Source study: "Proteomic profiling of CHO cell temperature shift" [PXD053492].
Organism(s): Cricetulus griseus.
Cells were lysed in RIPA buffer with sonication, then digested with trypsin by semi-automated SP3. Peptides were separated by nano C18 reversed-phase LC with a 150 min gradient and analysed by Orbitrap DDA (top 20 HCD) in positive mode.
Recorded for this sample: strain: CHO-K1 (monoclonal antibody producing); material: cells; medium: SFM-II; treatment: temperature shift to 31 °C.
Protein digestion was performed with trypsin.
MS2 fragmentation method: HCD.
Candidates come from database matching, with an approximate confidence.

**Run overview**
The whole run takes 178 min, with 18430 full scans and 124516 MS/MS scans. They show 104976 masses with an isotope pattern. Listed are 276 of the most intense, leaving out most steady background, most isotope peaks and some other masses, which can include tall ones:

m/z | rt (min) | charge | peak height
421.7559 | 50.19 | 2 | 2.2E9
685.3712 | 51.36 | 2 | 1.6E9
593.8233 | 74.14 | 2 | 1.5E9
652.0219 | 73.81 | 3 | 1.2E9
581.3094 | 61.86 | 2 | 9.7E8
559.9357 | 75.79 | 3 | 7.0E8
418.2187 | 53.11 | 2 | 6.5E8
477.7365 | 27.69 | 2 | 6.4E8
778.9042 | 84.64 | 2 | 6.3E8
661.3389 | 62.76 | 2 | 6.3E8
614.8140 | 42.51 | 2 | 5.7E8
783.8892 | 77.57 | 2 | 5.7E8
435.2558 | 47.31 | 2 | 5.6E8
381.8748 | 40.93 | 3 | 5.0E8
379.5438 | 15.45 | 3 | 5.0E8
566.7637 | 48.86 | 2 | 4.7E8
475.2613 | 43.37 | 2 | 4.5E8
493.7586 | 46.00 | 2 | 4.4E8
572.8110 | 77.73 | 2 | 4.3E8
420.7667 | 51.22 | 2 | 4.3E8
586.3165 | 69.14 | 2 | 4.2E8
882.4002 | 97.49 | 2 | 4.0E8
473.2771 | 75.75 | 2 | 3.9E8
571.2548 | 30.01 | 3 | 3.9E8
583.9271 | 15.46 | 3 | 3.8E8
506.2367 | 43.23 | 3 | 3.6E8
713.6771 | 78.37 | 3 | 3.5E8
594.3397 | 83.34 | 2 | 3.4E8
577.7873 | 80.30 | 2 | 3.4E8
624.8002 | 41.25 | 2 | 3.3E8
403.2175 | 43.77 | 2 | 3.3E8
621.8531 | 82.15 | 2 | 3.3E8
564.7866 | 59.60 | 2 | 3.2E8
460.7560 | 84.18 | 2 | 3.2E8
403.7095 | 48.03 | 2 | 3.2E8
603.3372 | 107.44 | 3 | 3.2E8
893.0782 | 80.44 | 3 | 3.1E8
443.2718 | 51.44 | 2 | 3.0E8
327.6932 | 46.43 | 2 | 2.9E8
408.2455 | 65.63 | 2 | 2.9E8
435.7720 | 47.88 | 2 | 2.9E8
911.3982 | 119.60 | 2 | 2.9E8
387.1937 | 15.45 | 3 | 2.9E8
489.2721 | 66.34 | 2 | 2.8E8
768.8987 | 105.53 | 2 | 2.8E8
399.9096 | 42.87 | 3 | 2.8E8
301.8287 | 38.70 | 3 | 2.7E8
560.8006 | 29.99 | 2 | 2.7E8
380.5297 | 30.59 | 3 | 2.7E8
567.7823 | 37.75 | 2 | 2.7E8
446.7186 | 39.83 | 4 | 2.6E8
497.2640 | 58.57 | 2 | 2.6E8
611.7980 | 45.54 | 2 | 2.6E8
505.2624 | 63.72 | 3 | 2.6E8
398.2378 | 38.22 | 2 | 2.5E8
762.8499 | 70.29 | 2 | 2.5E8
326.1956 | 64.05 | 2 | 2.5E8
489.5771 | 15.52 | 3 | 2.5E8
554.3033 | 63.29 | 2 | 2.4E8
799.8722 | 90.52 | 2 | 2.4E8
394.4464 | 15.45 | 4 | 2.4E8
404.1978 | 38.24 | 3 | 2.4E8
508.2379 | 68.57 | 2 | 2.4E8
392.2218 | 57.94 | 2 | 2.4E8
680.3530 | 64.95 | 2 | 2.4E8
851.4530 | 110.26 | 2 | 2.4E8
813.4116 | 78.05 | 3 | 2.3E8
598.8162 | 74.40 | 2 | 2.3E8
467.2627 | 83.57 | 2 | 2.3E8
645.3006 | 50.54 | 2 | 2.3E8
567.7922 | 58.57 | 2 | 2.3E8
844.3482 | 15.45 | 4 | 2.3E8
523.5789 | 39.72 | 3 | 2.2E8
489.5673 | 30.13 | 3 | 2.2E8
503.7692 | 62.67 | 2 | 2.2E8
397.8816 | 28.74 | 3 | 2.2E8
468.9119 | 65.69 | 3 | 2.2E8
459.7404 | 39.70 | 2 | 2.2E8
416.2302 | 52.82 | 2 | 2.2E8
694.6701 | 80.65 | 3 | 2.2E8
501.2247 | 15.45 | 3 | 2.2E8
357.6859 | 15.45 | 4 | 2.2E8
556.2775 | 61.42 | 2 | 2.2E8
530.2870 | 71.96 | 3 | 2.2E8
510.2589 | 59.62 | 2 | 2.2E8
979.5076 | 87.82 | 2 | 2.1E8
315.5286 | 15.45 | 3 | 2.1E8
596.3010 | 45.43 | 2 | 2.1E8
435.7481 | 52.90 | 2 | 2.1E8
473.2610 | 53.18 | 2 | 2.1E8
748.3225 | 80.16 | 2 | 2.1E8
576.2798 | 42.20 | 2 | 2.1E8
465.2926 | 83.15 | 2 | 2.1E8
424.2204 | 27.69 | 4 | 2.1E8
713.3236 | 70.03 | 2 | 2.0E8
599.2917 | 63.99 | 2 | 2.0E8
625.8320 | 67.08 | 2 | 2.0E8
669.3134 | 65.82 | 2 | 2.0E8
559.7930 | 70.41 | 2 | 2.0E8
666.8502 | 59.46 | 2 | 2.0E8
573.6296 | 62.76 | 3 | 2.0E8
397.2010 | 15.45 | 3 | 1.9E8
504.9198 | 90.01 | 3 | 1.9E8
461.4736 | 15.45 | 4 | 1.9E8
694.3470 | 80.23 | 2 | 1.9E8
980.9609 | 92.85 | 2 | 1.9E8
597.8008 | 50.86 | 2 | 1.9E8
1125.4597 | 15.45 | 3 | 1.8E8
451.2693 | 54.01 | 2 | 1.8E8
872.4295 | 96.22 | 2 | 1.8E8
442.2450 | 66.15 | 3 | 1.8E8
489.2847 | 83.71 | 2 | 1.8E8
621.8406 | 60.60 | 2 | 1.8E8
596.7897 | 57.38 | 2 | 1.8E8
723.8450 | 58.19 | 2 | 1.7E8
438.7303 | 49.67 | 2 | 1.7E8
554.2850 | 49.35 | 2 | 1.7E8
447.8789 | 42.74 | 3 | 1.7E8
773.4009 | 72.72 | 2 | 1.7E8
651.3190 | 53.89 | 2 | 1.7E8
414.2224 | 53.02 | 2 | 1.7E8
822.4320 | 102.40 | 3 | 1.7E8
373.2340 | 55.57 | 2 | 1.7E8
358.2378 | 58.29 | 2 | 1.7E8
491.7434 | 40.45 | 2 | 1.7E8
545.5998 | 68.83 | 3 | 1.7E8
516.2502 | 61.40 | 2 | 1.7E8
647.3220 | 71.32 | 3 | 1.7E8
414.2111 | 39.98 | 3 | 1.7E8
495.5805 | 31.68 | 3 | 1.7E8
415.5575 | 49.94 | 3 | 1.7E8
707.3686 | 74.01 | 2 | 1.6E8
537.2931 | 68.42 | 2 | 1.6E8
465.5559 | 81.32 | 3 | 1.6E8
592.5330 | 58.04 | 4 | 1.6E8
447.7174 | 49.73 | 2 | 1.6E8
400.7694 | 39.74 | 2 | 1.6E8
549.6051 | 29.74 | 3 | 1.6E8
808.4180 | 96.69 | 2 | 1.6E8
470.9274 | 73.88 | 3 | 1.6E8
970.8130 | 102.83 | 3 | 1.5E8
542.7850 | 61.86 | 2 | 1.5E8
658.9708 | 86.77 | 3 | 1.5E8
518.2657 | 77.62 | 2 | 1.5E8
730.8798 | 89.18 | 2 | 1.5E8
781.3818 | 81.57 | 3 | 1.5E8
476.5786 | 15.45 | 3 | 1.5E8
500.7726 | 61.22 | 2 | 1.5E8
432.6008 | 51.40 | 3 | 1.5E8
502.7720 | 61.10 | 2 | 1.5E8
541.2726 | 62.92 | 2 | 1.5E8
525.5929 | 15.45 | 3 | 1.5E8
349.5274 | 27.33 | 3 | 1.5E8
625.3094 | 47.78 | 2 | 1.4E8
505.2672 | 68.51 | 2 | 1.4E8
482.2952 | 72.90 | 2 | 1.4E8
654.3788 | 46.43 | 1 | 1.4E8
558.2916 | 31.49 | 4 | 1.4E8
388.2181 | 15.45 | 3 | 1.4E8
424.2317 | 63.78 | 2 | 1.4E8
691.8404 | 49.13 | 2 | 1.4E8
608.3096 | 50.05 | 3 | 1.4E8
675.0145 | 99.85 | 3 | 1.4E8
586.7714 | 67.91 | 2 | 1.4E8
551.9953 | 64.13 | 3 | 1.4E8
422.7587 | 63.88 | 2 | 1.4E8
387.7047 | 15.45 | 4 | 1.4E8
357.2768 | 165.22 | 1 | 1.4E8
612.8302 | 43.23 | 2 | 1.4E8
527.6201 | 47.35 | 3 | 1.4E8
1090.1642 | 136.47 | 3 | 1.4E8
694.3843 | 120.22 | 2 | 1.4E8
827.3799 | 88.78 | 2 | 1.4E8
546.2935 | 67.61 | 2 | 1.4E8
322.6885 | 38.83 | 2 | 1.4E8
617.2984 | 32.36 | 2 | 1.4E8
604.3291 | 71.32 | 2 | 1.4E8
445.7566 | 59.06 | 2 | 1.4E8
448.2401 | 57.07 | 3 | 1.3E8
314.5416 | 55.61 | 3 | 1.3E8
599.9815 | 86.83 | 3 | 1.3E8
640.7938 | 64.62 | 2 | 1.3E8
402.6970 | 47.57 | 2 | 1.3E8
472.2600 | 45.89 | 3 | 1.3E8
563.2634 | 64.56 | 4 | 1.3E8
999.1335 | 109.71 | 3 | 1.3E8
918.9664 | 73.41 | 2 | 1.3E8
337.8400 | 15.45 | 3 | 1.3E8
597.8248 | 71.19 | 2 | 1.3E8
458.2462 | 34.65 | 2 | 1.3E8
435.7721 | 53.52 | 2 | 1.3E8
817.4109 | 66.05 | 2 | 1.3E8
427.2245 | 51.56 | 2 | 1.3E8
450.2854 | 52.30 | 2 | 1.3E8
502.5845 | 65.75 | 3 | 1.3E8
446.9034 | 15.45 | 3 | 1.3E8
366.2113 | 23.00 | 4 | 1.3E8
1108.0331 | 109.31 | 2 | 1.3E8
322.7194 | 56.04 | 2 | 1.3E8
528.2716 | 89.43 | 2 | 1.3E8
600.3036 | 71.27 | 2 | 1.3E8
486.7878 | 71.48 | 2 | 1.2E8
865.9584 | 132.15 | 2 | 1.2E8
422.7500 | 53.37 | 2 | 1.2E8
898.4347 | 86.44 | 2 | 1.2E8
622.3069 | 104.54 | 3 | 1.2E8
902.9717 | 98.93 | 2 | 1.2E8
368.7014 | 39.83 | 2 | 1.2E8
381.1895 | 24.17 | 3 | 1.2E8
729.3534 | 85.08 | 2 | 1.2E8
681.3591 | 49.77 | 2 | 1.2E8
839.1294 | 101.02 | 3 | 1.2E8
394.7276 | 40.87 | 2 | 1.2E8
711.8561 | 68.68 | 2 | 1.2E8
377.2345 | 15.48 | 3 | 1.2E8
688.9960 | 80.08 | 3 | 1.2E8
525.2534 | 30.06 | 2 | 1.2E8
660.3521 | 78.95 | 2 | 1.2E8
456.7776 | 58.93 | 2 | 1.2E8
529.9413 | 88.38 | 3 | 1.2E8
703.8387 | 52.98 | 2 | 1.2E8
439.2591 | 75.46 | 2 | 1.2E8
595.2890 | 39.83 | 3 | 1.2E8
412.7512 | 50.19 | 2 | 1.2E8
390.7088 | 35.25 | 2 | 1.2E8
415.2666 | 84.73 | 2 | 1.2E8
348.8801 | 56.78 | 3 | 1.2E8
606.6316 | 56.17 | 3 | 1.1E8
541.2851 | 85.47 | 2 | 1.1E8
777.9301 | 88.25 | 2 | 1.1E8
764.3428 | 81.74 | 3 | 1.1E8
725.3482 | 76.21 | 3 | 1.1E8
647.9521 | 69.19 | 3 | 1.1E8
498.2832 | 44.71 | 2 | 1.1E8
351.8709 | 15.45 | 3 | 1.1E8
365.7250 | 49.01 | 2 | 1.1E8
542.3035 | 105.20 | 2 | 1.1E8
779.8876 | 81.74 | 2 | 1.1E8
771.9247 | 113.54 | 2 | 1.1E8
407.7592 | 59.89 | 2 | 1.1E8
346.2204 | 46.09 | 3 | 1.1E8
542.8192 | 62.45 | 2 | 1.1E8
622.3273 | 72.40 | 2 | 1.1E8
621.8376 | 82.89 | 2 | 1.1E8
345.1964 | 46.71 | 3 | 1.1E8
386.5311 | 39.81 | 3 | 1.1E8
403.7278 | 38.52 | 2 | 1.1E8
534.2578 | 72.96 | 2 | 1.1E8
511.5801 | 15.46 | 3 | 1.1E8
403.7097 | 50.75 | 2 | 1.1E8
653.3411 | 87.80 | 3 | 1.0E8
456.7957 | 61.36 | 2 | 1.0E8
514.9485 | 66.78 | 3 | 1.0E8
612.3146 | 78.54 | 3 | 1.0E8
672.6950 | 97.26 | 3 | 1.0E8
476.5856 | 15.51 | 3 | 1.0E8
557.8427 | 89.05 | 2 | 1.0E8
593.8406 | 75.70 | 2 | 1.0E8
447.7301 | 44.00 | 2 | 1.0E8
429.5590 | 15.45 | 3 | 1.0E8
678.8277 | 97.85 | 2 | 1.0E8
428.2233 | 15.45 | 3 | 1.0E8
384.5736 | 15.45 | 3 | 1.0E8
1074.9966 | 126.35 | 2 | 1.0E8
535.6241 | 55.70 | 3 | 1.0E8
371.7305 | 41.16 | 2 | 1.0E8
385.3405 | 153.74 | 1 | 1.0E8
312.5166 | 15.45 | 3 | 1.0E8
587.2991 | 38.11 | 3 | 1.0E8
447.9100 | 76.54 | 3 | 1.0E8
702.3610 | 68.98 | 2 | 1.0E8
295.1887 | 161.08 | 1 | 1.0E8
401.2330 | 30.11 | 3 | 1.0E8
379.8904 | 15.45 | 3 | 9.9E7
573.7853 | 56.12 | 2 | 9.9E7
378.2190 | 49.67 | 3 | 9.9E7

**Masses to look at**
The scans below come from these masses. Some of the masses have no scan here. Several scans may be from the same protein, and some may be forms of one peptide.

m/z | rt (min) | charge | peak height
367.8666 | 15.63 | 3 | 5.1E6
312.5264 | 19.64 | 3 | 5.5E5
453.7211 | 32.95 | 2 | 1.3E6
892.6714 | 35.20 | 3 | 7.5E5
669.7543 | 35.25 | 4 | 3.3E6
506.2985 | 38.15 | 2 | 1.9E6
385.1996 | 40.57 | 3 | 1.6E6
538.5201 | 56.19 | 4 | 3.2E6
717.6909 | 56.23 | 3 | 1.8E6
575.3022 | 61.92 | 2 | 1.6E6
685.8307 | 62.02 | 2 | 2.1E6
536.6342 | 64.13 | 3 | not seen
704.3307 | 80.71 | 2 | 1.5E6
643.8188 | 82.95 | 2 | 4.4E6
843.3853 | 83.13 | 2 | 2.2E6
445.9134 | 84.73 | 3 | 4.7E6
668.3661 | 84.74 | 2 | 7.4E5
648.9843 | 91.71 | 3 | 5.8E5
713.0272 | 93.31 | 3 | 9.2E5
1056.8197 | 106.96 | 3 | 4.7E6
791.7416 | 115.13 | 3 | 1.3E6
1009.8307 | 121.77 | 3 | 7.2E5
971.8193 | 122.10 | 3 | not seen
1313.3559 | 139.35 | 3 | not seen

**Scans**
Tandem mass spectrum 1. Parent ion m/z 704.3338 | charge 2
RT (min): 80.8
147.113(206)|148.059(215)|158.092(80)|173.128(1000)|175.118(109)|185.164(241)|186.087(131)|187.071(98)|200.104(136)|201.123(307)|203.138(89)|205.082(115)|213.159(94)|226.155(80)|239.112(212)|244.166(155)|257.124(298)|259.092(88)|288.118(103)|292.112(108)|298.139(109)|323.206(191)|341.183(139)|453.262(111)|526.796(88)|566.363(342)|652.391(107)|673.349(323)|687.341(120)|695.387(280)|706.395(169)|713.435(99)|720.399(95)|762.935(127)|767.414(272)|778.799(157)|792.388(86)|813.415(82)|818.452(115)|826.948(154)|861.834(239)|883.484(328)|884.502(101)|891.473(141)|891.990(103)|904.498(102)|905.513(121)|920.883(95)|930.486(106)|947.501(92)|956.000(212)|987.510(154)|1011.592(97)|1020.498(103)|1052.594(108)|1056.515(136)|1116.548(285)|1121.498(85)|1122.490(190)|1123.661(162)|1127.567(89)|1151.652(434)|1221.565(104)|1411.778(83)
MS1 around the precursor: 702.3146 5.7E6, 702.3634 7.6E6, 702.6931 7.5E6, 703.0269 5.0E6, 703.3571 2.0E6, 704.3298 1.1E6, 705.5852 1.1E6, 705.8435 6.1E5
Assigned peaks:
y_1 148.059
y_2 205.082
y_3 292.112
b_5 652.391
b_6 767.414
b_7 930.486
b_8 987.510
b_9 1116.548
y_2-H2O 187.071
Peptide candidates:
- RPWLVDYGESGE	0.90
From: Carboxypeptidase (Ctsa, A0A8C2MCT4)

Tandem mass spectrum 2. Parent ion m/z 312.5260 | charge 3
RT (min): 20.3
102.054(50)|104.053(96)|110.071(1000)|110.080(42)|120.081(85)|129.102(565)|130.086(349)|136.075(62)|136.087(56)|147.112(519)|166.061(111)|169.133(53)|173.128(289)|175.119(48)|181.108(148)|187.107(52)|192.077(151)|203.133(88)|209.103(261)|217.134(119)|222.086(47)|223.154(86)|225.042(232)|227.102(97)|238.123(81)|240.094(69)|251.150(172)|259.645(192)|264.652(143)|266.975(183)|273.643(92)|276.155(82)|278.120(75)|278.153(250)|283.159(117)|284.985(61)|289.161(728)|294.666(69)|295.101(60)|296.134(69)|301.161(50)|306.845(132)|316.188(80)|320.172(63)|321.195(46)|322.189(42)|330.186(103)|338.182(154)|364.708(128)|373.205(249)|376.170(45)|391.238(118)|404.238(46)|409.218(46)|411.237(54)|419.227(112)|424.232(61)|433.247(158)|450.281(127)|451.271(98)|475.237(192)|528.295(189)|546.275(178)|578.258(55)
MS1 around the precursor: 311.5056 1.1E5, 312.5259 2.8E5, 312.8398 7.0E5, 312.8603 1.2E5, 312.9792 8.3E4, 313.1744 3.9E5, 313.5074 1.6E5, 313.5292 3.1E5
Assigned peaks:
y_1 147.112
y_2 276.155
y_3 373.205
y_3²⁺ 187.107
y_7²⁺ 404.238
b_4 450.281
y_1-H2O 129.102
y_1-NH3 130.086
immonium E 102.054
immonium H 110.071
Peptide candidates:
- KALHIPEK	0.99
From: Carboxypeptidase (Ctsa, A0A8C2MCT4)
Likely interfering peptide: AHSIHIMK (3+), giving b_2 209.103, y_2 278.153, b_3 296.134, y_3 391.238, b_4 409.218, y_4 528.295, b_5 546.275

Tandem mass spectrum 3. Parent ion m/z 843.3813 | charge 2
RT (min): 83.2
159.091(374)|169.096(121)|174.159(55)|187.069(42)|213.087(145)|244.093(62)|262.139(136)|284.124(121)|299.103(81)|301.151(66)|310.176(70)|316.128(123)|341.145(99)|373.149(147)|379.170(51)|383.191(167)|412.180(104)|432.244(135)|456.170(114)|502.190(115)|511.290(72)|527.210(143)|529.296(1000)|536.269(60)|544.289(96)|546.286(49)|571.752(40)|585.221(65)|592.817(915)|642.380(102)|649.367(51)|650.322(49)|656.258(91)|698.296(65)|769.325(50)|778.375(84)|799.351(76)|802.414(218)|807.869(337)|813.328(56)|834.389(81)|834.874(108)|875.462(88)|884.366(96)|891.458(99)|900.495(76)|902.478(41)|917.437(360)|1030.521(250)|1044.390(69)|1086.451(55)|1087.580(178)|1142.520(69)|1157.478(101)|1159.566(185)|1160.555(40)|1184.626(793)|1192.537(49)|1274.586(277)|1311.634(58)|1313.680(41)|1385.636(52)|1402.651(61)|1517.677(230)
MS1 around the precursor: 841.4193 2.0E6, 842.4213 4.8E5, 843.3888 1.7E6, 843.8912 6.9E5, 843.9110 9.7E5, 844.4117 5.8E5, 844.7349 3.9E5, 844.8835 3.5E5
Assigned peaks:
y_2 262.139
y_4 432.244
y_5 529.296
y_6 642.380
y_7 802.414
y_8 917.437
y_9 1030.521
y_10 1159.566
y_11 1274.586
y_12 1402.651
y_13 1517.677
y_14²⁺ 807.869
b_2 169.096
b_3 284.124
b_4 412.180
b_5 527.210
b_6 656.258
b_7 769.325
b_8 884.366
b_9 1044.390
b_10 1157.478
y_5-H2O 511.290
y_12-NH3 1385.636
y_14-NH3²⁺ 799.351
p-H2O²⁺ 834.389
p-NH3²⁺ 834.874
internal PD 213.087
internal DQ 244.093
internal PDQ 341.145
internal PGLD 383.191
internal PDQD 456.170
internal PDQDEI 698.296
Peptide candidates:
- APDQDEIDC(+57.02)LPGLDK	0.99
From: Carboxypeptidase (Ctsa, A0A8C2MCT4)

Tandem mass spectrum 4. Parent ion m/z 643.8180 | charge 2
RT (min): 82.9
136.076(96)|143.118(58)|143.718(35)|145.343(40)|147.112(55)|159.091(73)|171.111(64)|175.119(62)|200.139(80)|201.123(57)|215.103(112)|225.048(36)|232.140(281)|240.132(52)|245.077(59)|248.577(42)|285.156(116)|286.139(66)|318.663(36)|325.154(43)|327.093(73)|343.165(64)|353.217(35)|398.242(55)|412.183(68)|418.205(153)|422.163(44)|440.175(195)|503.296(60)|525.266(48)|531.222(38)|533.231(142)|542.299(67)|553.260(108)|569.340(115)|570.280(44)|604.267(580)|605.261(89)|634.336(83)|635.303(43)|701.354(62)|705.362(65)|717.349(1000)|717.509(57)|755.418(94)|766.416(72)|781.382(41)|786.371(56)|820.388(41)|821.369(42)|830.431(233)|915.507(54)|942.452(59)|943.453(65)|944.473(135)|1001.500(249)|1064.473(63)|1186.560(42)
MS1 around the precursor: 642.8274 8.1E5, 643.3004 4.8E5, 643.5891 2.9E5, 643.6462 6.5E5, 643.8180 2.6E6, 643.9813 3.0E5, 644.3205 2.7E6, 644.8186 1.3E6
Assigned peaks:
y_1 175.119
y_2 232.140
y_4 418.205
y_5 533.231
y_6 604.267
y_7 717.349
y_8 830.431
y_9 944.473
y_10 1001.500
b_3 286.139
b_4 343.165
b_6 570.280
b_4-H2O 325.154
b_5-NH3 440.175
b_6-NH3 553.260
p-NH3²⁺ 635.303
internal LG-CO 143.118
internal LG 171.111
internal LGN 285.156
internal LGNI 398.242
Peptide candidates:
- GDLGNILADADGR	0.99
From: Copper chaperone for superoxide dismutase (Ccs, G3I4K4)

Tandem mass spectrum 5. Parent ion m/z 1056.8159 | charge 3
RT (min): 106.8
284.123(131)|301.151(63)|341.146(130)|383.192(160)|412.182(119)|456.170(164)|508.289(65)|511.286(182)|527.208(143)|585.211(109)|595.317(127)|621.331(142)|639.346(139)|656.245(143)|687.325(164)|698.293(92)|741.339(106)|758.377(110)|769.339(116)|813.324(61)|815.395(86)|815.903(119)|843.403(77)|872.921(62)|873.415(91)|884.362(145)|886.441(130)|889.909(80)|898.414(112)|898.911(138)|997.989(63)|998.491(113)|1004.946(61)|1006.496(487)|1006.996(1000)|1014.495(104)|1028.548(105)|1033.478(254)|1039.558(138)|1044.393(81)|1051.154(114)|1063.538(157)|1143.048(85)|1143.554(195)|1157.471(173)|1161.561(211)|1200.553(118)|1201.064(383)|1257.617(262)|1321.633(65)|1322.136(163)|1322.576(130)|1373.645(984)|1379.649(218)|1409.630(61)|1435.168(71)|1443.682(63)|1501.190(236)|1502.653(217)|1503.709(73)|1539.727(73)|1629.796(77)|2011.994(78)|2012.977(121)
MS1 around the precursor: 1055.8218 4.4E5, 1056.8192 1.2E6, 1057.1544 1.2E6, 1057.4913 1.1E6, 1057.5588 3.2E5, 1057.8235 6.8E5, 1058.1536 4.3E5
Against scan 3, the neutral mass is about 1482.68 Da heavier. Recurring here: scan 3's b_3, b_4, b_5, b_6, b_7, b_8, b_9 and b_10. Shifted by that mass: that scan's y_5 to 2011.994 (y_17 here).
Assigned peaks:
y_4 508.289
y_5 595.317
y_6 758.377
y_7 886.441
y_8 1014.495
y_9 1161.561
y_11 1373.645
y_11²⁺ 687.325
y_13 1629.796
y_13²⁺ 815.395
y_14²⁺ 872.921
y_17 2011.994
y_17²⁺ 1006.496
y_19²⁺ 1143.048
y_20²⁺ 1200.553
y_22²⁺ 1321.633
b_3 284.123
b_4 412.182
b_5 527.208
b_6 656.245
b_7 769.339
b_8 884.362
b_9 1044.393
b_10 1157.471
b_16²⁺ 898.414
y_9-H2O 1143.554
y_17-NH3²⁺ 997.989
b_16-NH3²⁺ 889.909
b_23-NH3²⁺ 1322.576
a_7 741.339
p-NH3³⁺ 1051.154
internal PDQ 341.146
internal PGLD 383.192
internal PDQD 456.170
internal PGLDK 511.286
internal PDQDE 585.211
internal PGLDKQ 639.346
internal PDQDEI 698.293
y_13²⁺ 13C 815.903
y_14²⁺ 13C 873.415
b_16²⁺ 13C 898.911
y_17-NH3²⁺ 13C 998.491
y_17²⁺ 13C 1006.996
y_22²⁺ 13C 1322.136
Peptide candidates:
- APDQDEIDC(+57.02)LPGLDKQPDFQQYSGYLR	0.99
From: Carboxypeptidase (Ctsa, A0A8C2MCT4)

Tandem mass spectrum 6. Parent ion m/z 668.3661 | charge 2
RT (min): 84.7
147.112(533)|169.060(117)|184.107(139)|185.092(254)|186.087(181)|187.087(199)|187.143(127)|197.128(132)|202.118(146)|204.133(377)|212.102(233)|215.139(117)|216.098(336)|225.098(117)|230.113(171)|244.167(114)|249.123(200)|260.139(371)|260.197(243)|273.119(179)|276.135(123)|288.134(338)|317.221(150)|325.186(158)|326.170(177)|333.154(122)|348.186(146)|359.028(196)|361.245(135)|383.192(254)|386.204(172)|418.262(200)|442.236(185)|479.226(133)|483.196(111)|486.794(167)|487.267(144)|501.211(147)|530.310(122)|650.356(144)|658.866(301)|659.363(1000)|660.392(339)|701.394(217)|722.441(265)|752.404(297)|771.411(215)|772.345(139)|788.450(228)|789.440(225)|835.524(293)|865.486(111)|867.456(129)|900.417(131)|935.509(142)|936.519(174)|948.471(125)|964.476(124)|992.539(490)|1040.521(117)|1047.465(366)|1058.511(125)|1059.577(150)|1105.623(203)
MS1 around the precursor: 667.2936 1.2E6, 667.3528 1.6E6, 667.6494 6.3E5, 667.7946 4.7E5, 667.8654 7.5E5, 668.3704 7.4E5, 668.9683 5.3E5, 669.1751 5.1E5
Assigned peaks:
y_1 147.112
y_2 260.197
y_3 361.245
y_6 722.441
y_7 835.524
y_7²⁺ 418.262
y_8²⁺ 486.794
y_9²⁺ 530.310
b_4 501.211
b_4-H2O 483.196
a_2 249.123
p-H2O²⁺ 659.363
Peptide candidates:
- EFSHITFLTIK	0.99
From: Carboxypeptidase (Ctsa, A0A8C2MCT4)

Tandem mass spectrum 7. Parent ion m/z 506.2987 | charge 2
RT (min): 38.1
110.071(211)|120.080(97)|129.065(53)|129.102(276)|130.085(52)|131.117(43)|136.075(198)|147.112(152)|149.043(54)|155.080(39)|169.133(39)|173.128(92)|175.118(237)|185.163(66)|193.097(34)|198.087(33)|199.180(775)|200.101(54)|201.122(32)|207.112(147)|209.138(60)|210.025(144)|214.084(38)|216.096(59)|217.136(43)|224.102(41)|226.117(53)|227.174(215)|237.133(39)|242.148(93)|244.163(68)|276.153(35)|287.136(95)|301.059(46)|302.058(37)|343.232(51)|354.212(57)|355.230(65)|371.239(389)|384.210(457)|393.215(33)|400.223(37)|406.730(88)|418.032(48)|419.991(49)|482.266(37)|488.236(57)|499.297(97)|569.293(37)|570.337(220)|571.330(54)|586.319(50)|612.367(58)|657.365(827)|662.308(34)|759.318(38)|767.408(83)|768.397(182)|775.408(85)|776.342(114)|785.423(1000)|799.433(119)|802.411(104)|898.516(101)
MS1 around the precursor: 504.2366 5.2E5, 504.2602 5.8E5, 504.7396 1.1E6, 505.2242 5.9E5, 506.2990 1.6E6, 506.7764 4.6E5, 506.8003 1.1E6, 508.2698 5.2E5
Assigned peaks:
y_1 175.118
y_3 371.239
y_4 499.297
y_5 570.337
y_6 657.365
y_7 785.423
y_7²⁺ 393.215
b_2 227.174
b_3 355.230
y_3-NH3 354.212
y_4-NH3 482.266
y_7-H2O 767.408
y_7-NH3 768.397
y_7-H2O²⁺ 384.210
a_2 199.180
internal QS-H2O 198.087
internal AQ 200.101
internal QS 216.096
internal QP 226.117
internal LQ 242.148
internal QSA 287.136
Peptide candidates:
- LLQSAQPVR	0.99
From: Anaphase-promoting complex subunit 1 (Anapc1, A0A8C2N0R8)

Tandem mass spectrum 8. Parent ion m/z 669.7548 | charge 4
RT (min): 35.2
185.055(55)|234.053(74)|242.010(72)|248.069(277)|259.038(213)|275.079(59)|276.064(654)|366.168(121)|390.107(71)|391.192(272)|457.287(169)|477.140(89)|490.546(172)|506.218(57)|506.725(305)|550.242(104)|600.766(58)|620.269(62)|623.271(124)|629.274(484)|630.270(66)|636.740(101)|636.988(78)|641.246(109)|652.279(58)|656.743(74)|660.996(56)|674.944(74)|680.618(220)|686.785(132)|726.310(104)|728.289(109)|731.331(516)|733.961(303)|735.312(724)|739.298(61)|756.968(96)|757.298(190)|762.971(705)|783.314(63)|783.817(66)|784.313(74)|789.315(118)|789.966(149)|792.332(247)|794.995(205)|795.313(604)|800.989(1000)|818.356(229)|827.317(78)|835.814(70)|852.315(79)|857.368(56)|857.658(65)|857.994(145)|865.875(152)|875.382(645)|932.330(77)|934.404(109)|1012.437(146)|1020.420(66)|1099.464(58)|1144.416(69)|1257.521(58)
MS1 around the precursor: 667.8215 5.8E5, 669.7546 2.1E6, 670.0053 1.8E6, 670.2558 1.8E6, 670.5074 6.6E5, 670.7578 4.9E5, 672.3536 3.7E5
Assigned peaks:
y_3 391.192
y_4 506.218
y_6 731.331
y_6²⁺ 366.168
y_7 818.356
y_8 875.382
y_9 1012.437
y_9²⁺ 506.725
y_10 1099.464
y_10²⁺ 550.242
y_11²⁺ 600.766
y_12²⁺ 629.274
y_13²⁺ 686.785
y_14²⁺ 735.312
y_14³⁺ 490.546
y_15²⁺ 792.332
y_16²⁺ 865.875
y_17²⁺ 934.404
y_17³⁺ 623.271
y_19²⁺ 1020.420
y_19³⁺ 680.618
y_20³⁺ 733.961
y_21³⁺ 762.971
y_22³⁺ 800.989
b_2 276.064
b_3 390.107
b_4 477.140
y_8-H2O 857.368
y_12-H2O²⁺ 620.269
y_14-H2O²⁺ 726.310
y_15-NH3²⁺ 783.817
a_2 248.069
internal C(+57.02)N 275.079
y_15-NH3²⁺ 13C 784.313
Peptide candidates:
- DC(+57.02)NSC(+57.02)GDHFNPDGTSHGSPQDTDR	0.99
From: Copper chaperone for superoxide dismutase (Ccs, G3I4K4)

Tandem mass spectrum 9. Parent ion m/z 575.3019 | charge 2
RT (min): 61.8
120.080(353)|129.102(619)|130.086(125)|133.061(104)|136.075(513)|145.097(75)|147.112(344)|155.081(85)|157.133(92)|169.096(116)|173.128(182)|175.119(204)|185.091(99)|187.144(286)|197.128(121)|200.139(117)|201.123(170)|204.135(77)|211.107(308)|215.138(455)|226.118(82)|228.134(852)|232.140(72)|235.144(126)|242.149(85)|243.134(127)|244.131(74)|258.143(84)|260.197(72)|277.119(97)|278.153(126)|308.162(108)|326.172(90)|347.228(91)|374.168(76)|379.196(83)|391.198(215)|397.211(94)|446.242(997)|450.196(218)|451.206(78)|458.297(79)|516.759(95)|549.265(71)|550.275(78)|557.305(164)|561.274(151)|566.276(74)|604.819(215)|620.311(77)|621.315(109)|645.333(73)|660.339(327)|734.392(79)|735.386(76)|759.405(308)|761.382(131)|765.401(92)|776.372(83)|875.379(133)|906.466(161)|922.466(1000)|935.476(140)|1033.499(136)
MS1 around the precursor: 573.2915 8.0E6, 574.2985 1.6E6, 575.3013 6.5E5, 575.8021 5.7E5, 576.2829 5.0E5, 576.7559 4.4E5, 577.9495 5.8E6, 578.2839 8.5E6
Assigned peaks:
y_1 147.112
y_2 278.153
y_4 446.242
y_5 561.274
y_6 660.339
y_7 759.405
y_8 922.466
b_2 228.134
b_3 391.198
y_1-H2O 129.102
y_1-NH3 130.086
y_9-NH3 1033.499
y_9-H2O²⁺ 516.759
b_2-NH3 211.107
b_3-NH3 374.168
a_2 200.139
internal PA 169.096
immonium Y 136.075
Peptide candidates:
- VQYVVDPAMK	0.99
From: Anaphase-promoting complex subunit 1 (Anapc1, A0A8C2N0R8)

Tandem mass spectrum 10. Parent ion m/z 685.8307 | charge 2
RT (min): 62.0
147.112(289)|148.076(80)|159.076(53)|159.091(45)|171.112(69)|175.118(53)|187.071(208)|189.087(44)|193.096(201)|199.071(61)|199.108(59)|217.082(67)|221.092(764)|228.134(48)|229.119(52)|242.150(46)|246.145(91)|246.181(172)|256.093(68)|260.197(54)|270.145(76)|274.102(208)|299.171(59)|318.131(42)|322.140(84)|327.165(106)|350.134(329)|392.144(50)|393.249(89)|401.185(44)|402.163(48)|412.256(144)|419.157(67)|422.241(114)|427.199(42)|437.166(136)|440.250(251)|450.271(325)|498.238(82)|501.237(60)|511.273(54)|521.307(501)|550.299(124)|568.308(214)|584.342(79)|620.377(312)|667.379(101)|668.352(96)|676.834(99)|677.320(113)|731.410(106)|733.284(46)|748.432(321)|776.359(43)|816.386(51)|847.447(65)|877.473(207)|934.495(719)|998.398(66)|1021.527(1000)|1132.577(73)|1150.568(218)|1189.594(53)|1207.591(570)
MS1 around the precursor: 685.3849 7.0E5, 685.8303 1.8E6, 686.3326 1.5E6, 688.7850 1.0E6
Assigned peaks:
y_1 147.112
y_2 246.181
y_3 393.249
y_4 450.271
y_5 521.307
y_6 620.377
y_7 748.432
y_8 877.473
y_9 934.495
y_10 1021.527
y_10²⁺ 511.273
y_11 1150.568
y_12 1207.591
b_2 221.092
b_3 350.134
b_4 437.166
y_7-NH3 731.410
y_12-H2O 1189.594
b_4-H2O 419.157
b_7-H2O 733.284
a_2 193.096
a_3 322.140
p-H2O²⁺ 676.834
p-NH3²⁺ 677.320
internal GE-CO 159.076
internal VA 171.112
internal GE 187.071
internal ES-CO 189.087
internal ES-H2O 199.071
internal ES 217.082
internal QV 228.134
internal GES-H2O 256.093
internal GES 274.102
internal QVA 299.171
internal SGEQ 402.163
Peptide candidates:
- YGESGEQVAGFVK	0.99
From: Carboxypeptidase (Ctsa, A0A8C2MCT4)

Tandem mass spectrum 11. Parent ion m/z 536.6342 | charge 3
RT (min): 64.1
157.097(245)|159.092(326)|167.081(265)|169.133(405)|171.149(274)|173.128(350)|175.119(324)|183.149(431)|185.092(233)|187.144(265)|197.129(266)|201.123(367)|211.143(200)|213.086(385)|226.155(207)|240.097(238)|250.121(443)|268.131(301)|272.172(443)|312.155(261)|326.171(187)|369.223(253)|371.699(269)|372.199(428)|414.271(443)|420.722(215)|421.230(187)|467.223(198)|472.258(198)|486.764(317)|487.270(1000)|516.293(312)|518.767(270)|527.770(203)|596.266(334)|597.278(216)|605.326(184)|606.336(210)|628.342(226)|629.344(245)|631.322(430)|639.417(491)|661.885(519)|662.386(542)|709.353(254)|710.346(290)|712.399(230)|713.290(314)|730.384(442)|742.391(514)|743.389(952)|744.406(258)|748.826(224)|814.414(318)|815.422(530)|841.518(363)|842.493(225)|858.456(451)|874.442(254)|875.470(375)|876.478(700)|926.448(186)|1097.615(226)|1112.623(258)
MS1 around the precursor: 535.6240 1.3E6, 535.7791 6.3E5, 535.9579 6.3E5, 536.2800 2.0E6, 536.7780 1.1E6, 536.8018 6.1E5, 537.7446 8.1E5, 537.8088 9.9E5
Assigned peaks:
y_4 414.271
y_6 639.417
y_8 841.518
y_11 1112.623
y_13²⁺ 661.885
y_14²⁺ 712.399
b_2 185.092
b_2-H2O 167.081
b_3-H2O 268.131
a_2 157.097
y_13²⁺ 13C 662.386
Peptide candidates:
- PSTPLDGVTTPKPLGK	0.85
From: Anaphase-promoting complex subunit 1 (Anapc1, A0A8C2N0R8)

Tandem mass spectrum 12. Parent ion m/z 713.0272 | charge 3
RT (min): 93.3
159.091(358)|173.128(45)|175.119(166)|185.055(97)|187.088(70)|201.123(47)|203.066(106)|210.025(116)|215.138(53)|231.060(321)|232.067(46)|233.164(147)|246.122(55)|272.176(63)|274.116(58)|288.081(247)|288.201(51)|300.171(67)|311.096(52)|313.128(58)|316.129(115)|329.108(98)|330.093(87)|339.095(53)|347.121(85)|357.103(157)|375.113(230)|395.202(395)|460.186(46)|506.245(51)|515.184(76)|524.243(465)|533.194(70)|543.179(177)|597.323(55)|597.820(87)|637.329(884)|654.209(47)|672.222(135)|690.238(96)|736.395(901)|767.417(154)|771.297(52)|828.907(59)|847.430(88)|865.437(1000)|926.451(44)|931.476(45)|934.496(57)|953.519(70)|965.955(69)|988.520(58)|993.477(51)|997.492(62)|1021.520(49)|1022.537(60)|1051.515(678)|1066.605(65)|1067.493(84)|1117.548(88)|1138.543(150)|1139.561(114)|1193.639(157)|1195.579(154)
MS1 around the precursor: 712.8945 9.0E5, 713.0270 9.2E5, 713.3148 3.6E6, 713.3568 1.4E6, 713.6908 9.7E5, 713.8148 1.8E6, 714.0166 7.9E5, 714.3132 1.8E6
Relative to scan 1, this peptide measures about 729.41 Da heavier. Shared peaks include that scan's b_6. Moved by the same mass: scan 1's y_2 to 934.496 (y_9 here), y_3 to 1021.520 (y_10 here).
Assigned peaks:
y_9 934.496
y_10 1021.520
b_6 767.417
immonium W 159.091
Peptide candidates:
- RPWLVDYGESGEQVAGFVK	0.60
From: Carboxypeptidase (Ctsa, A0A8C2MCT4), if the peptide is right
Likely interfering peptide: DDGSWEVIEGYR (2+), giving y_1 175.119, b_2 231.060, b_3 288.081, b_4 375.113, y_3 395.202, y_4 524.243, y_5 637.329, b_6 690.238, y_6 736.395, y_7 865.437, y_8 1051.515, y_10 1195.579

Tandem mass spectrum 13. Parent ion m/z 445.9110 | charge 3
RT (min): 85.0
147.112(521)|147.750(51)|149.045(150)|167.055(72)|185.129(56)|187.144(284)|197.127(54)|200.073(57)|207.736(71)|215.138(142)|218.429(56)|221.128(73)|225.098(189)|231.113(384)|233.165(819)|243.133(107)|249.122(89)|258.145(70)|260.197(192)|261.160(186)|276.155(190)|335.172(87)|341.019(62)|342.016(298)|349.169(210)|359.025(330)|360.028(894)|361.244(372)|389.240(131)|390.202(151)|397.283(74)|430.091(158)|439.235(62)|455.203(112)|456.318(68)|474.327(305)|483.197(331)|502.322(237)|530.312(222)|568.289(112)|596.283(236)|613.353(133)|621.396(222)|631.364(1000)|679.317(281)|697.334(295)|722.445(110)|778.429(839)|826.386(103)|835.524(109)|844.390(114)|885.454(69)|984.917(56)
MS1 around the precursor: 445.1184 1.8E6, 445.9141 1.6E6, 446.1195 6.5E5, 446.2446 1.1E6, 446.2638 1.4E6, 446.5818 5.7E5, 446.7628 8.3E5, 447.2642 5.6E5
The same neutral mass as scan 6, in a different charge state and at about the same time. The peaks in common include that scan's y_1, y_2, y_3, y_6, y_7 and y_9²⁺.
Assigned peaks:
y_1 147.112
y_2 260.197
y_3 361.244
y_4 474.327
y_5 621.396
y_6 722.445
y_7 835.524
y_9²⁺ 530.312
y_4-H2O 456.318
b_4-H2O 483.197
b_5-H2O 596.283
b_6-H2O 697.334
b_6-H2O²⁺ 349.169
b_7-H2O 844.390
a_2 249.122
Peptide candidates:
- EFSHITFLTIK	0.99
From: Carboxypeptidase (Ctsa, A0A8C2MCT4)
Likely interfering peptide: LFELLEK (2+), giving b_2 261.160, y_2 276.155, y_3 389.240, b_3 390.202, y_4 502.322, y_5 631.364, y_6 778.429

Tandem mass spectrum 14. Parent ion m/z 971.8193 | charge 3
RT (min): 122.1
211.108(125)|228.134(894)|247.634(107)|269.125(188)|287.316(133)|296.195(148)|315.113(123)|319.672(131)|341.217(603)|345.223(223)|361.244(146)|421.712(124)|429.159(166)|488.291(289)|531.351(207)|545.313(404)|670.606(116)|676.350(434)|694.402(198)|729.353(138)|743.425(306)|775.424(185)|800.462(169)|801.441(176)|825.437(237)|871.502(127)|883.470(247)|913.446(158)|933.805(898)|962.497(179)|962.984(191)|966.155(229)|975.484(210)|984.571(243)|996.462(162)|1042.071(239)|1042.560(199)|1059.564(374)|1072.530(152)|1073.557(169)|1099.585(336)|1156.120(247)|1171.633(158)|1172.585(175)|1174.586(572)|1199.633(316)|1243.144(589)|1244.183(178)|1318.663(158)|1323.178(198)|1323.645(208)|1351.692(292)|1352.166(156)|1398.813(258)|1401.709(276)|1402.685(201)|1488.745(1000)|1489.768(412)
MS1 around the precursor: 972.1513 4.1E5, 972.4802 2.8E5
Assigned peaks:
y_3 361.244
y_5 531.351
y_7 743.425
y_8 871.502
y_9 984.571
y_13 1398.813
y_16²⁺ 883.470
y_19²⁺ 1042.071
y_20²⁺ 1099.585
y_21²⁺ 1156.120
y_22²⁺ 1199.633
y_23²⁺ 1243.144
y_24²⁺ 1323.178
y_25²⁺ 1351.692
y_26³⁺ 933.805
b_4 269.125
b_5 429.159
p-NH3³⁺ 966.155
internal PGC(+57.02) 315.113
Peptide candidates:
- GGPGC(+57.02)SSLDGFLTEHGPFLIQPDGITLK	0.99
From: Carboxypeptidase (Ctsa, A0A8C2MCT4)

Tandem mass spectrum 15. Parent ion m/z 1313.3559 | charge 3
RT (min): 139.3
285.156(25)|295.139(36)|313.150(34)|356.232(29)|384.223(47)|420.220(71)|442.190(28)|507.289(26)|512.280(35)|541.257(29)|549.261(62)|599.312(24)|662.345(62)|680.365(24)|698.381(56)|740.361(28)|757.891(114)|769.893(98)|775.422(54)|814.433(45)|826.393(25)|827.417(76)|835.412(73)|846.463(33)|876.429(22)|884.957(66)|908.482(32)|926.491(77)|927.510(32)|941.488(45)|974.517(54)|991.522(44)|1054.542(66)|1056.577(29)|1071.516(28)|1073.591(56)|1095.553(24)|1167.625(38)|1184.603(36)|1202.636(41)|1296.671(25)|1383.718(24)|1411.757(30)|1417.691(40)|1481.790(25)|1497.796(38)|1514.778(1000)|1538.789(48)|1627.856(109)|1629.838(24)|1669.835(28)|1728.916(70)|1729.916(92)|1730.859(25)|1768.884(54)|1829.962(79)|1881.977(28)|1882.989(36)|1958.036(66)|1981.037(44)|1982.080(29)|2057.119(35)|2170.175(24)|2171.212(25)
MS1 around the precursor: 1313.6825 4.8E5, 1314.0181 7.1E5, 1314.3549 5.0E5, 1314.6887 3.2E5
Assigned peaks:
y_4 420.220
y_5 549.261
y_6 662.345
y_7 775.422
y_8 846.463
y_9 974.517
y_10 1073.591
y_11 1202.636
y_14 1514.778
y_14²⁺ 757.891
y_15 1627.856
y_15²⁺ 814.433
y_16 1728.916
y_17 1829.962
y_18 1958.036
y_20 2170.175
b_4 285.156
b_5 384.223
b_6 512.280
b_7 599.312
b_8 698.381
b_9 827.417
b_10 926.491
b_11 1054.542
b_12 1167.625
b_13 1296.671
b_15 1538.789
b_16 1669.835
b_17 1768.884
b_18 1881.977
b_19 1981.037
y_10-NH3 1056.577
y_27-H2O²⁺ 1497.796
y_35-NH3²⁺ 1882.989
b_8-H2O 680.365
b_10-H2O 908.482
internal PSQ-H2O 295.139
internal PSQ 313.150
internal PSQE 442.190
internal PSQEV 541.257
y_16 13C 1729.916
Peptide candidates:
- GVAGVQSVEVQLENQMVLVQTTLPSQEVQALLESTGR	0.99
From: Copper chaperone for superoxide dismutase (Ccs, G3I4K4)

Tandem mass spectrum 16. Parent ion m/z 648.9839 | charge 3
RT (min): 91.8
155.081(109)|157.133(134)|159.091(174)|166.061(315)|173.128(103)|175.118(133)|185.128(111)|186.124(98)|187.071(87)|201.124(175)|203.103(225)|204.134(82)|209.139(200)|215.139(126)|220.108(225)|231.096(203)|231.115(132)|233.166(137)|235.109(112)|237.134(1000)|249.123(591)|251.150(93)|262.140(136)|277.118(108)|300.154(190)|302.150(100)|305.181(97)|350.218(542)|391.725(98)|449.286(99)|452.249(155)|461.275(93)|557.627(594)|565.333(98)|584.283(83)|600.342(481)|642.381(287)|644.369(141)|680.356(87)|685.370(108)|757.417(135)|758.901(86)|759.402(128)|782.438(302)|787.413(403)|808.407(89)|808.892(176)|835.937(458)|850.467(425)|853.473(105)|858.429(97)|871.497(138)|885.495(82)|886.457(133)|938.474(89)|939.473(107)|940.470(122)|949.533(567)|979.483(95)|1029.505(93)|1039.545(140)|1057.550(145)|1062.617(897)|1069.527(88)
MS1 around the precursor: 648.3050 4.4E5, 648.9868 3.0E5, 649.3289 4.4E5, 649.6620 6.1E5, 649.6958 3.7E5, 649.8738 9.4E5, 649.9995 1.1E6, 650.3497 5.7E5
Assigned peaks:
y_1 175.118
y_4 584.283
y_13²⁺ 808.407
b_2 231.096
a_2 203.103
Peptide candidates:
- TEVAQNNYEALKDFFR	0.35
From: Carboxypeptidase (Ctsa, A0A8C2MCT4), if the peptide is right

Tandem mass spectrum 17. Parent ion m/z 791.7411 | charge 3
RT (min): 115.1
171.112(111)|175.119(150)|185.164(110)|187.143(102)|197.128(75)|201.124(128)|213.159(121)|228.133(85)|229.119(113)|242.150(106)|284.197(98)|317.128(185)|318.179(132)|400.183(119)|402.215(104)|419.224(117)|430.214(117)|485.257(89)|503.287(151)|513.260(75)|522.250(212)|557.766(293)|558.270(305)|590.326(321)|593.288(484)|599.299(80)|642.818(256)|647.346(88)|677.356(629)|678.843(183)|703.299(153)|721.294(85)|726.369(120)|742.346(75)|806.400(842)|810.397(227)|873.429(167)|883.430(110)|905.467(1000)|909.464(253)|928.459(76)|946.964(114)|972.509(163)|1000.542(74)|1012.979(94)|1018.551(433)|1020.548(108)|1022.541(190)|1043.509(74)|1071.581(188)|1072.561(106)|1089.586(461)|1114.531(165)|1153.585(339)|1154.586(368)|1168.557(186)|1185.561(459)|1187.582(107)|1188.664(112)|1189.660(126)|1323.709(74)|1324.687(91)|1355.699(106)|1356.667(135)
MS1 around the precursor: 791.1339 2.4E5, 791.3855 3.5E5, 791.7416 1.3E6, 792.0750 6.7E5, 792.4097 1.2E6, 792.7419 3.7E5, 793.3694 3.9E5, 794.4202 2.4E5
Assigned peaks:
y_1 175.119
y_4 503.287
y_5 590.326
y_6 677.356
y_7 806.400
y_8 905.467
y_9 1018.551
y_10 1089.586
y_11 1188.664
b_12 1114.531
b_13 1185.561
y_9-H2O 1000.542
y_10-H2O 1071.581
y_10-NH3 1072.561
internal LG 171.112
internal IV-CO 185.164
internal VE-CO 201.124
internal IV 213.159
internal NL 228.133
internal VE 229.119
internal QL 242.150
internal VAI 284.197
y_11 13C 1189.660
Peptide candidates:
- GMGSGQLQNLGAAVAIVESSNTIR	0.90
From: Copper chaperone for superoxide dismutase (Ccs, G3I4K4)

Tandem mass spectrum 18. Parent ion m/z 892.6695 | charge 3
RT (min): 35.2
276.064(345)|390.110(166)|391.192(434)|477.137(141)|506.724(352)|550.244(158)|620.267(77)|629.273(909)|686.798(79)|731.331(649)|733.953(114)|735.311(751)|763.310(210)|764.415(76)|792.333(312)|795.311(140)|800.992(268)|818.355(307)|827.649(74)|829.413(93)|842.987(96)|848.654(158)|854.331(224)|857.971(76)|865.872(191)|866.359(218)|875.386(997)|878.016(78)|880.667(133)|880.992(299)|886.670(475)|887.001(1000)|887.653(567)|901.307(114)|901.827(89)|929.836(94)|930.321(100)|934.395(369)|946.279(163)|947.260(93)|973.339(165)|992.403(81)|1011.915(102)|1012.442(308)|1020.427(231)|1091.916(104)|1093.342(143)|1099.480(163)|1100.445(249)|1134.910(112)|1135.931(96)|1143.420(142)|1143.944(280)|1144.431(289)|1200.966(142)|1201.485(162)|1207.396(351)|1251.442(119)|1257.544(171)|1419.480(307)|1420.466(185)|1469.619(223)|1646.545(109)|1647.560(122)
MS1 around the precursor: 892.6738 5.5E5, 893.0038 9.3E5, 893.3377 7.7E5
The same neutral mass as scan 8, in a different charge state and at about the same time. Recurring here: that scan's y_10²⁺, y_12²⁺, y_13²⁺, y_14²⁺, y_15²⁺, y_16²⁺, y_17²⁺ and y_19²⁺.
Assigned peaks:
y_3 391.192
y_6 731.331
y_7 818.355
y_8 875.386
y_9 1012.442
y_9²⁺ 506.724
y_10 1099.480
y_10²⁺ 550.244
y_12 1257.544
y_12²⁺ 629.273
y_13²⁺ 686.798
y_14 1469.619
y_14²⁺ 735.311
y_15²⁺ 792.333
y_16²⁺ 865.872
y_17²⁺ 934.395
y_19²⁺ 1020.427
y_20²⁺ 1100.445
y_21²⁺ 1143.944
y_22²⁺ 1200.966
y_23³⁺ 854.331
b_2 276.064
b_3 390.110
b_4 477.137
b_8 946.279
b_9 1093.342
b_10 1207.396
b_12 1419.480
b_16²⁺ 901.307
b_17²⁺ 929.836
b_18²⁺ 973.339
b_21²⁺ 1143.420
b_23²⁺ 1251.442
y_12-H2O²⁺ 620.267
y_19-NH3²⁺ 1011.915
y_20-NH3²⁺ 1091.916
b_15-H2O 1646.545
b_15-NH3 1647.560
b_21-NH3²⁺ 1134.910
p-H2O³⁺ 886.670
p-NH3³⁺ 887.001
Peptide candidates:
- DC(+57.02)NSC(+57.02)GDHFNPDGTSHGSPQDTDR	0.99
From: Copper chaperone for superoxide dismutase (Ccs, G3I4K4)

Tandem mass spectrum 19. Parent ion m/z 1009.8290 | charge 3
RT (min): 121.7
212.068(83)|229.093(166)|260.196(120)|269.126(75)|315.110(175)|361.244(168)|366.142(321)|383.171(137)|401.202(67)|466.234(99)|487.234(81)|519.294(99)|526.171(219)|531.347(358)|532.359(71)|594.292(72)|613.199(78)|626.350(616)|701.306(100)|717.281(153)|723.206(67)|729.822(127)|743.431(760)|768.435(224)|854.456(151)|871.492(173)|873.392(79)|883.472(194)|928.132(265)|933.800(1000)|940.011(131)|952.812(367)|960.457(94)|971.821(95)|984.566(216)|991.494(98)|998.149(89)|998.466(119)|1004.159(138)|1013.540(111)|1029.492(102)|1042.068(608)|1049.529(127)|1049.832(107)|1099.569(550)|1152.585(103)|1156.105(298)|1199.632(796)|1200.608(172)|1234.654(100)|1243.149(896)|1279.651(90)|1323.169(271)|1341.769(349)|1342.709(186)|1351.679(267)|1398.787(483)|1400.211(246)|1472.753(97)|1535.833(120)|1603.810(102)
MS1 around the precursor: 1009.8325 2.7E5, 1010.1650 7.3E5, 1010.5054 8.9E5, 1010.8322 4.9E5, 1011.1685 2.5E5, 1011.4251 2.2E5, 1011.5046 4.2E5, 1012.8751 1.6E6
Against scan 14, the neutral mass is about 114.03 Da heavier. Recurring here: that scan's y_19²⁺, y_20²⁺, y_21²⁺, y_22²⁺, y_23²⁺, y_24²⁺, y_25²⁺ and y_26³⁺.
Assigned peaks:
y_2 260.196
y_3 361.244
y_5 531.347
y_7 743.431
y_8 871.492
y_9 984.566
y_12 1341.769
y_13 1398.787
y_14 1535.833
y_14²⁺ 768.435
y_16²⁺ 883.472
y_17²⁺ 940.011
y_18²⁺ 1013.540
y_19²⁺ 1042.068
y_20²⁺ 1099.569
y_21²⁺ 1156.105
y_22²⁺ 1199.632
y_23²⁺ 1243.149
y_24²⁺ 1323.169
y_25²⁺ 1351.679
y_26²⁺ 1400.211
y_26³⁺ 933.800
y_27³⁺ 952.812
y_28³⁺ 971.821
b_3 229.093
b_5 383.171
y_8-NH3 854.456
y_23-NH3²⁺ 1234.654
b_3-NH3 212.068
b_5-NH3 366.142
b_6-NH3 526.171
b_7-NH3 613.199
p-NH3³⁺ 1004.159
internal GGPG 269.126
internal PGC(+57.02) 315.110
Peptide candidates:
- NGGPGC(+57.02)SSLDGFLTEHGPFLIQPDGITLK	0.99
From: Carboxypeptidase (Ctsa, A0A8C2MCT4)

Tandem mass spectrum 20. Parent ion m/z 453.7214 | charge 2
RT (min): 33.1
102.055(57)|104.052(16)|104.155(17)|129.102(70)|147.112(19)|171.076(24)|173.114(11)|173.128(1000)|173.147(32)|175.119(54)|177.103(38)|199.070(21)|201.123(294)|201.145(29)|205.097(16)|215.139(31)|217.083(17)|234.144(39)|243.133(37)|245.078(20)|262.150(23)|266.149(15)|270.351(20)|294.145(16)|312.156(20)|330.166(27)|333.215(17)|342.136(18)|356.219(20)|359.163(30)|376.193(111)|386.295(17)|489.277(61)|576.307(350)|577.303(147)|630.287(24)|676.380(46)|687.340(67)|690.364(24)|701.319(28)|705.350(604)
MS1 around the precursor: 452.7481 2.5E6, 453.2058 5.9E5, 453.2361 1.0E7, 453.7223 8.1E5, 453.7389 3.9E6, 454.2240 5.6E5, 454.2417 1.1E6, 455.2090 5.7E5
Assigned peaks:
y_1 147.112
y_2 234.144
y_3 333.215
y_6 690.364
b_2 217.083
b_3 330.166
y_1-H2O 129.102
b_2-H2O 199.070
b_3-H2O 312.156
a_1 102.055
Peptide candidates:
- ESLDEVSK	0.80
From: Mitochondrial import inner membrane translocase subunit TIM44 (Timm44, A0A9J7FYF5), if the peptide is right
Likely interfering peptide: SLESINSR (2+), giving y_1 175.119, b_2 201.123, y_2 262.150, y_3 376.193, y_4 489.277, y_5 576.307, y_6 705.350

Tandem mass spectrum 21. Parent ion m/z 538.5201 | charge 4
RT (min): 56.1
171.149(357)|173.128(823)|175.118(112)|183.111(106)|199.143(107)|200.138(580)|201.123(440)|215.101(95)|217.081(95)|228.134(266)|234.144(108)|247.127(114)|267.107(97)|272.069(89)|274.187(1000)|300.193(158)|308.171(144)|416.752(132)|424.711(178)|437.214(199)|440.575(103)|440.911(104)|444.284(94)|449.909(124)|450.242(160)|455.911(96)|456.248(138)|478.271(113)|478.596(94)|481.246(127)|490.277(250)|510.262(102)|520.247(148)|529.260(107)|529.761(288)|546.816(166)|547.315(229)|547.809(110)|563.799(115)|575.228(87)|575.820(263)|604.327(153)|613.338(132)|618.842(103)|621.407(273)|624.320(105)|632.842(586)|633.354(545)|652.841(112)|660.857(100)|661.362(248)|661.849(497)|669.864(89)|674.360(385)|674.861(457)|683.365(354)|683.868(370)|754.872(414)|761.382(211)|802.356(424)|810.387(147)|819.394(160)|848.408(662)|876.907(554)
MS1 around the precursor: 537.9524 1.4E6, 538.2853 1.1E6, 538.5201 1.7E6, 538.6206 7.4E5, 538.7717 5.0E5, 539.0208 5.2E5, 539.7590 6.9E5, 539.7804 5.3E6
Assigned peaks:
y_2 234.144
y_4 444.284
y_9²⁺ 490.277
y_10²⁺ 546.816
y_11²⁺ 604.327
y_12²⁺ 661.849
y_14²⁺ 754.872
y_15²⁺ 819.394
y_16²⁺ 876.907
b_2 201.123
b_3 300.193
y_12-H2O²⁺ 652.841
y_15-H2O²⁺ 810.387
b_2-H2O 183.111
a_2 173.128
Peptide candidates:
- SLVVDEGEDDLGQGRHPLSK	0.99
From: Copper chaperone for superoxide dismutase (Ccs, G3I4K4)

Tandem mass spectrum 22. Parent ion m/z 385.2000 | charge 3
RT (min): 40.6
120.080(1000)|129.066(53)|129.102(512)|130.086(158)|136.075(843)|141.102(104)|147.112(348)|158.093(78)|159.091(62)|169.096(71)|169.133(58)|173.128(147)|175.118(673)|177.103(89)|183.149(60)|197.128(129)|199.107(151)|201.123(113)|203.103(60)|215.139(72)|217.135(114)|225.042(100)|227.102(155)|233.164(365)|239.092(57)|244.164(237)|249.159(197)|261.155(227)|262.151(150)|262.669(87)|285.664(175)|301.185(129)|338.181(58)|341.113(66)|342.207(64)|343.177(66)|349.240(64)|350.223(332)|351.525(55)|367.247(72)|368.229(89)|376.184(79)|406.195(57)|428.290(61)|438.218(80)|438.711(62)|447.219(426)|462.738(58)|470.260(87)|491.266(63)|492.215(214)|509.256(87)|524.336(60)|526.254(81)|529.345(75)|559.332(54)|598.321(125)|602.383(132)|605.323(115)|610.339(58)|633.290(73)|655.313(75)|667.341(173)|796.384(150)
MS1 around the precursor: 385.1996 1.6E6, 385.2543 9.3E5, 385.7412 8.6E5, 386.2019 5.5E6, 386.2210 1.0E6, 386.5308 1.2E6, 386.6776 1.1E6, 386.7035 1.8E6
Assigned peaks:
y_1 147.112
y_3 376.184
y_5 667.341
y_6 796.384
b_2 261.155
b_7²⁺ 447.219
y_1-H2O 129.102
y_1-NH3 130.086
b_7-H2O²⁺ 438.218
b_7-NH3²⁺ 438.711
a_2 233.164
internal PEYKD 633.290
immonium F 120.080
immonium Y 136.075
Peptide candidates:
- LFPEYKDNK	0.99
From: Carboxypeptidase (Ctsa, A0A8C2MCT4)

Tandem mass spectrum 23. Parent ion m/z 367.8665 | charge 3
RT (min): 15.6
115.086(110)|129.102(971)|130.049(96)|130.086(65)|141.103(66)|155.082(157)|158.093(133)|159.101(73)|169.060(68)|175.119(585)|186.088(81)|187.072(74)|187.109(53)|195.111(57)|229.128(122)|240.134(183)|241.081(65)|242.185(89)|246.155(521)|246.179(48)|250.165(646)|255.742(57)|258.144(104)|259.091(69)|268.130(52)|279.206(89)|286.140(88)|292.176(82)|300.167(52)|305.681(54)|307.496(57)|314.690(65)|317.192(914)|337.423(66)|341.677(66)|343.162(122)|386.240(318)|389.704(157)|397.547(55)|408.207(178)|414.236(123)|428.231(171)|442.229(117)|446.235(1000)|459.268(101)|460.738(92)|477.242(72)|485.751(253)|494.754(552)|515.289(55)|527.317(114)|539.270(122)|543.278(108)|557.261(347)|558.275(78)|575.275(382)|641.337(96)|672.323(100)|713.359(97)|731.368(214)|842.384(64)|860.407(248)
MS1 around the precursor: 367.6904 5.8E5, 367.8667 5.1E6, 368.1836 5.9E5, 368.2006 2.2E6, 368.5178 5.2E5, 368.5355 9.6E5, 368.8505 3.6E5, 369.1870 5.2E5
Assigned peaks:
y_1 175.119
y_2 246.155
y_3 317.192
y_3²⁺ 159.101
y_4 446.235
y_5 575.275
y_7 731.368
y_8 860.407
y_9²⁺ 494.754
b_2 242.185
b_5 527.317
y_1-NH3 158.093
y_2-NH3 229.128
y_3-NH3 300.167
y_5-H2O 557.261
y_7-H2O 713.359
y_9-H2O²⁺ 485.751
internal EG-H2O 169.060
internal EG 187.072
internal KE-H2O 240.134
internal EE-H2O 241.081
internal KE 258.144
internal EE 259.091
internal EGV-H2O 268.130
internal EGV 286.140
internal KEGV 414.236
Peptide candidates:
- IKEGVEEAAR	0.99
From: Mitochondrial import inner membrane translocase subunit TIM44 (Timm44, A0A9J7FYF5)

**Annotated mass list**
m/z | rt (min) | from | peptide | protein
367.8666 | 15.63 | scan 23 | IKEGVEEAAR | Timm44
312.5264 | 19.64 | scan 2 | KALHIPEK | Ctsa
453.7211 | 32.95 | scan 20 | ESLDEVSK (uncertain) | Timm44, if the peptide is right
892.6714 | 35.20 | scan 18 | DC(+57.02)NSC(+57.02)GDHFNPDGTSHGSPQDTDR | Ccs
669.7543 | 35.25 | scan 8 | DC(+57.02)NSC(+57.02)GDHFNPDGTSHGSPQDTDR | Ccs
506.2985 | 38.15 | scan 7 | LLQSAQPVR | Anapc1
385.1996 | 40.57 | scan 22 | LFPEYKDNK | Ctsa
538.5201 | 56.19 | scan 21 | SLVVDEGEDDLGQGRHPLSK | Ccs
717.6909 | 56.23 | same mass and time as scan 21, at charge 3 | SLVVDEGEDDLGQGRHPLSK | Ccs
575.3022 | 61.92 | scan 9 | VQYVVDPAMK | Anapc1
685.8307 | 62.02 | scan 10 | YGESGEQVAGFVK | Ctsa
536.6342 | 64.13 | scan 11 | PSTPLDGVTTPKPLGK | Anapc1
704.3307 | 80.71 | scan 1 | RPWLVDYGESGE | Ctsa
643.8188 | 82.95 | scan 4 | GDLGNILADADGR | Ccs
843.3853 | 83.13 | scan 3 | APDQDEIDC(+57.02)LPGLDK | Ctsa
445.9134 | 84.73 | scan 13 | EFSHITFLTIK | Ctsa
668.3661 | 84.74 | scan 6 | EFSHITFLTIK | Ctsa
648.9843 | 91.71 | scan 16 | TEVAQNNYEALKDFFR (only a guess) | Ctsa, if the peptide is right
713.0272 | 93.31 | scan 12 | RPWLVDYGESGEQVAGFVK (uncertain) | Ctsa, if the peptide is right
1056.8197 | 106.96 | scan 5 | APDQDEIDC(+57.02)LPGLDKQPDFQQYSGYLR | Ctsa
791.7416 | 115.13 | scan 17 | GMGSGQLQNLGAAVAIVESSNTIR | Ccs
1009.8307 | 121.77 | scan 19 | NGGPGC(+57.02)SSLDGFLTEHGPFLIQPDGITLK | Ctsa
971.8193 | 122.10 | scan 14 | GGPGC(+57.02)SSLDGFLTEHGPFLIQPDGITLK | Ctsa
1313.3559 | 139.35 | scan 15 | GVAGVQSVEVQLENQMVLVQTTLPSQEVQALLESTGR | Ccs

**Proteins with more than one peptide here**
- Scans 1, 2, 3, 5, 6, 10, 13, 14, 19 and 22: 9 peptides of Carboxypeptidase (Ctsa, A0A8C2MCT4). These scans cover residues 42-68, 96-124, 176-184, 361-368 and 437-466 of its 493 residues. Scans 12 and 16 may belong here too.
- Scans 4, 8, 15, 17, 18 and 21: 5 peptides of Copper chaperone for superoxide dismutase (Ccs, G3I4K4). These scans cover residues 35-71, 77-100, 140-163, 166-178 and 197-216 of its 274 residues.
- Scans 7, 9 and 11: 3 peptides of Anaphase-promoting complex subunit 1 (Anapc1, A0A8C2N0R8). These scans cover residues 236-245, 528-543 and 1040-1048 of its 1944 residues.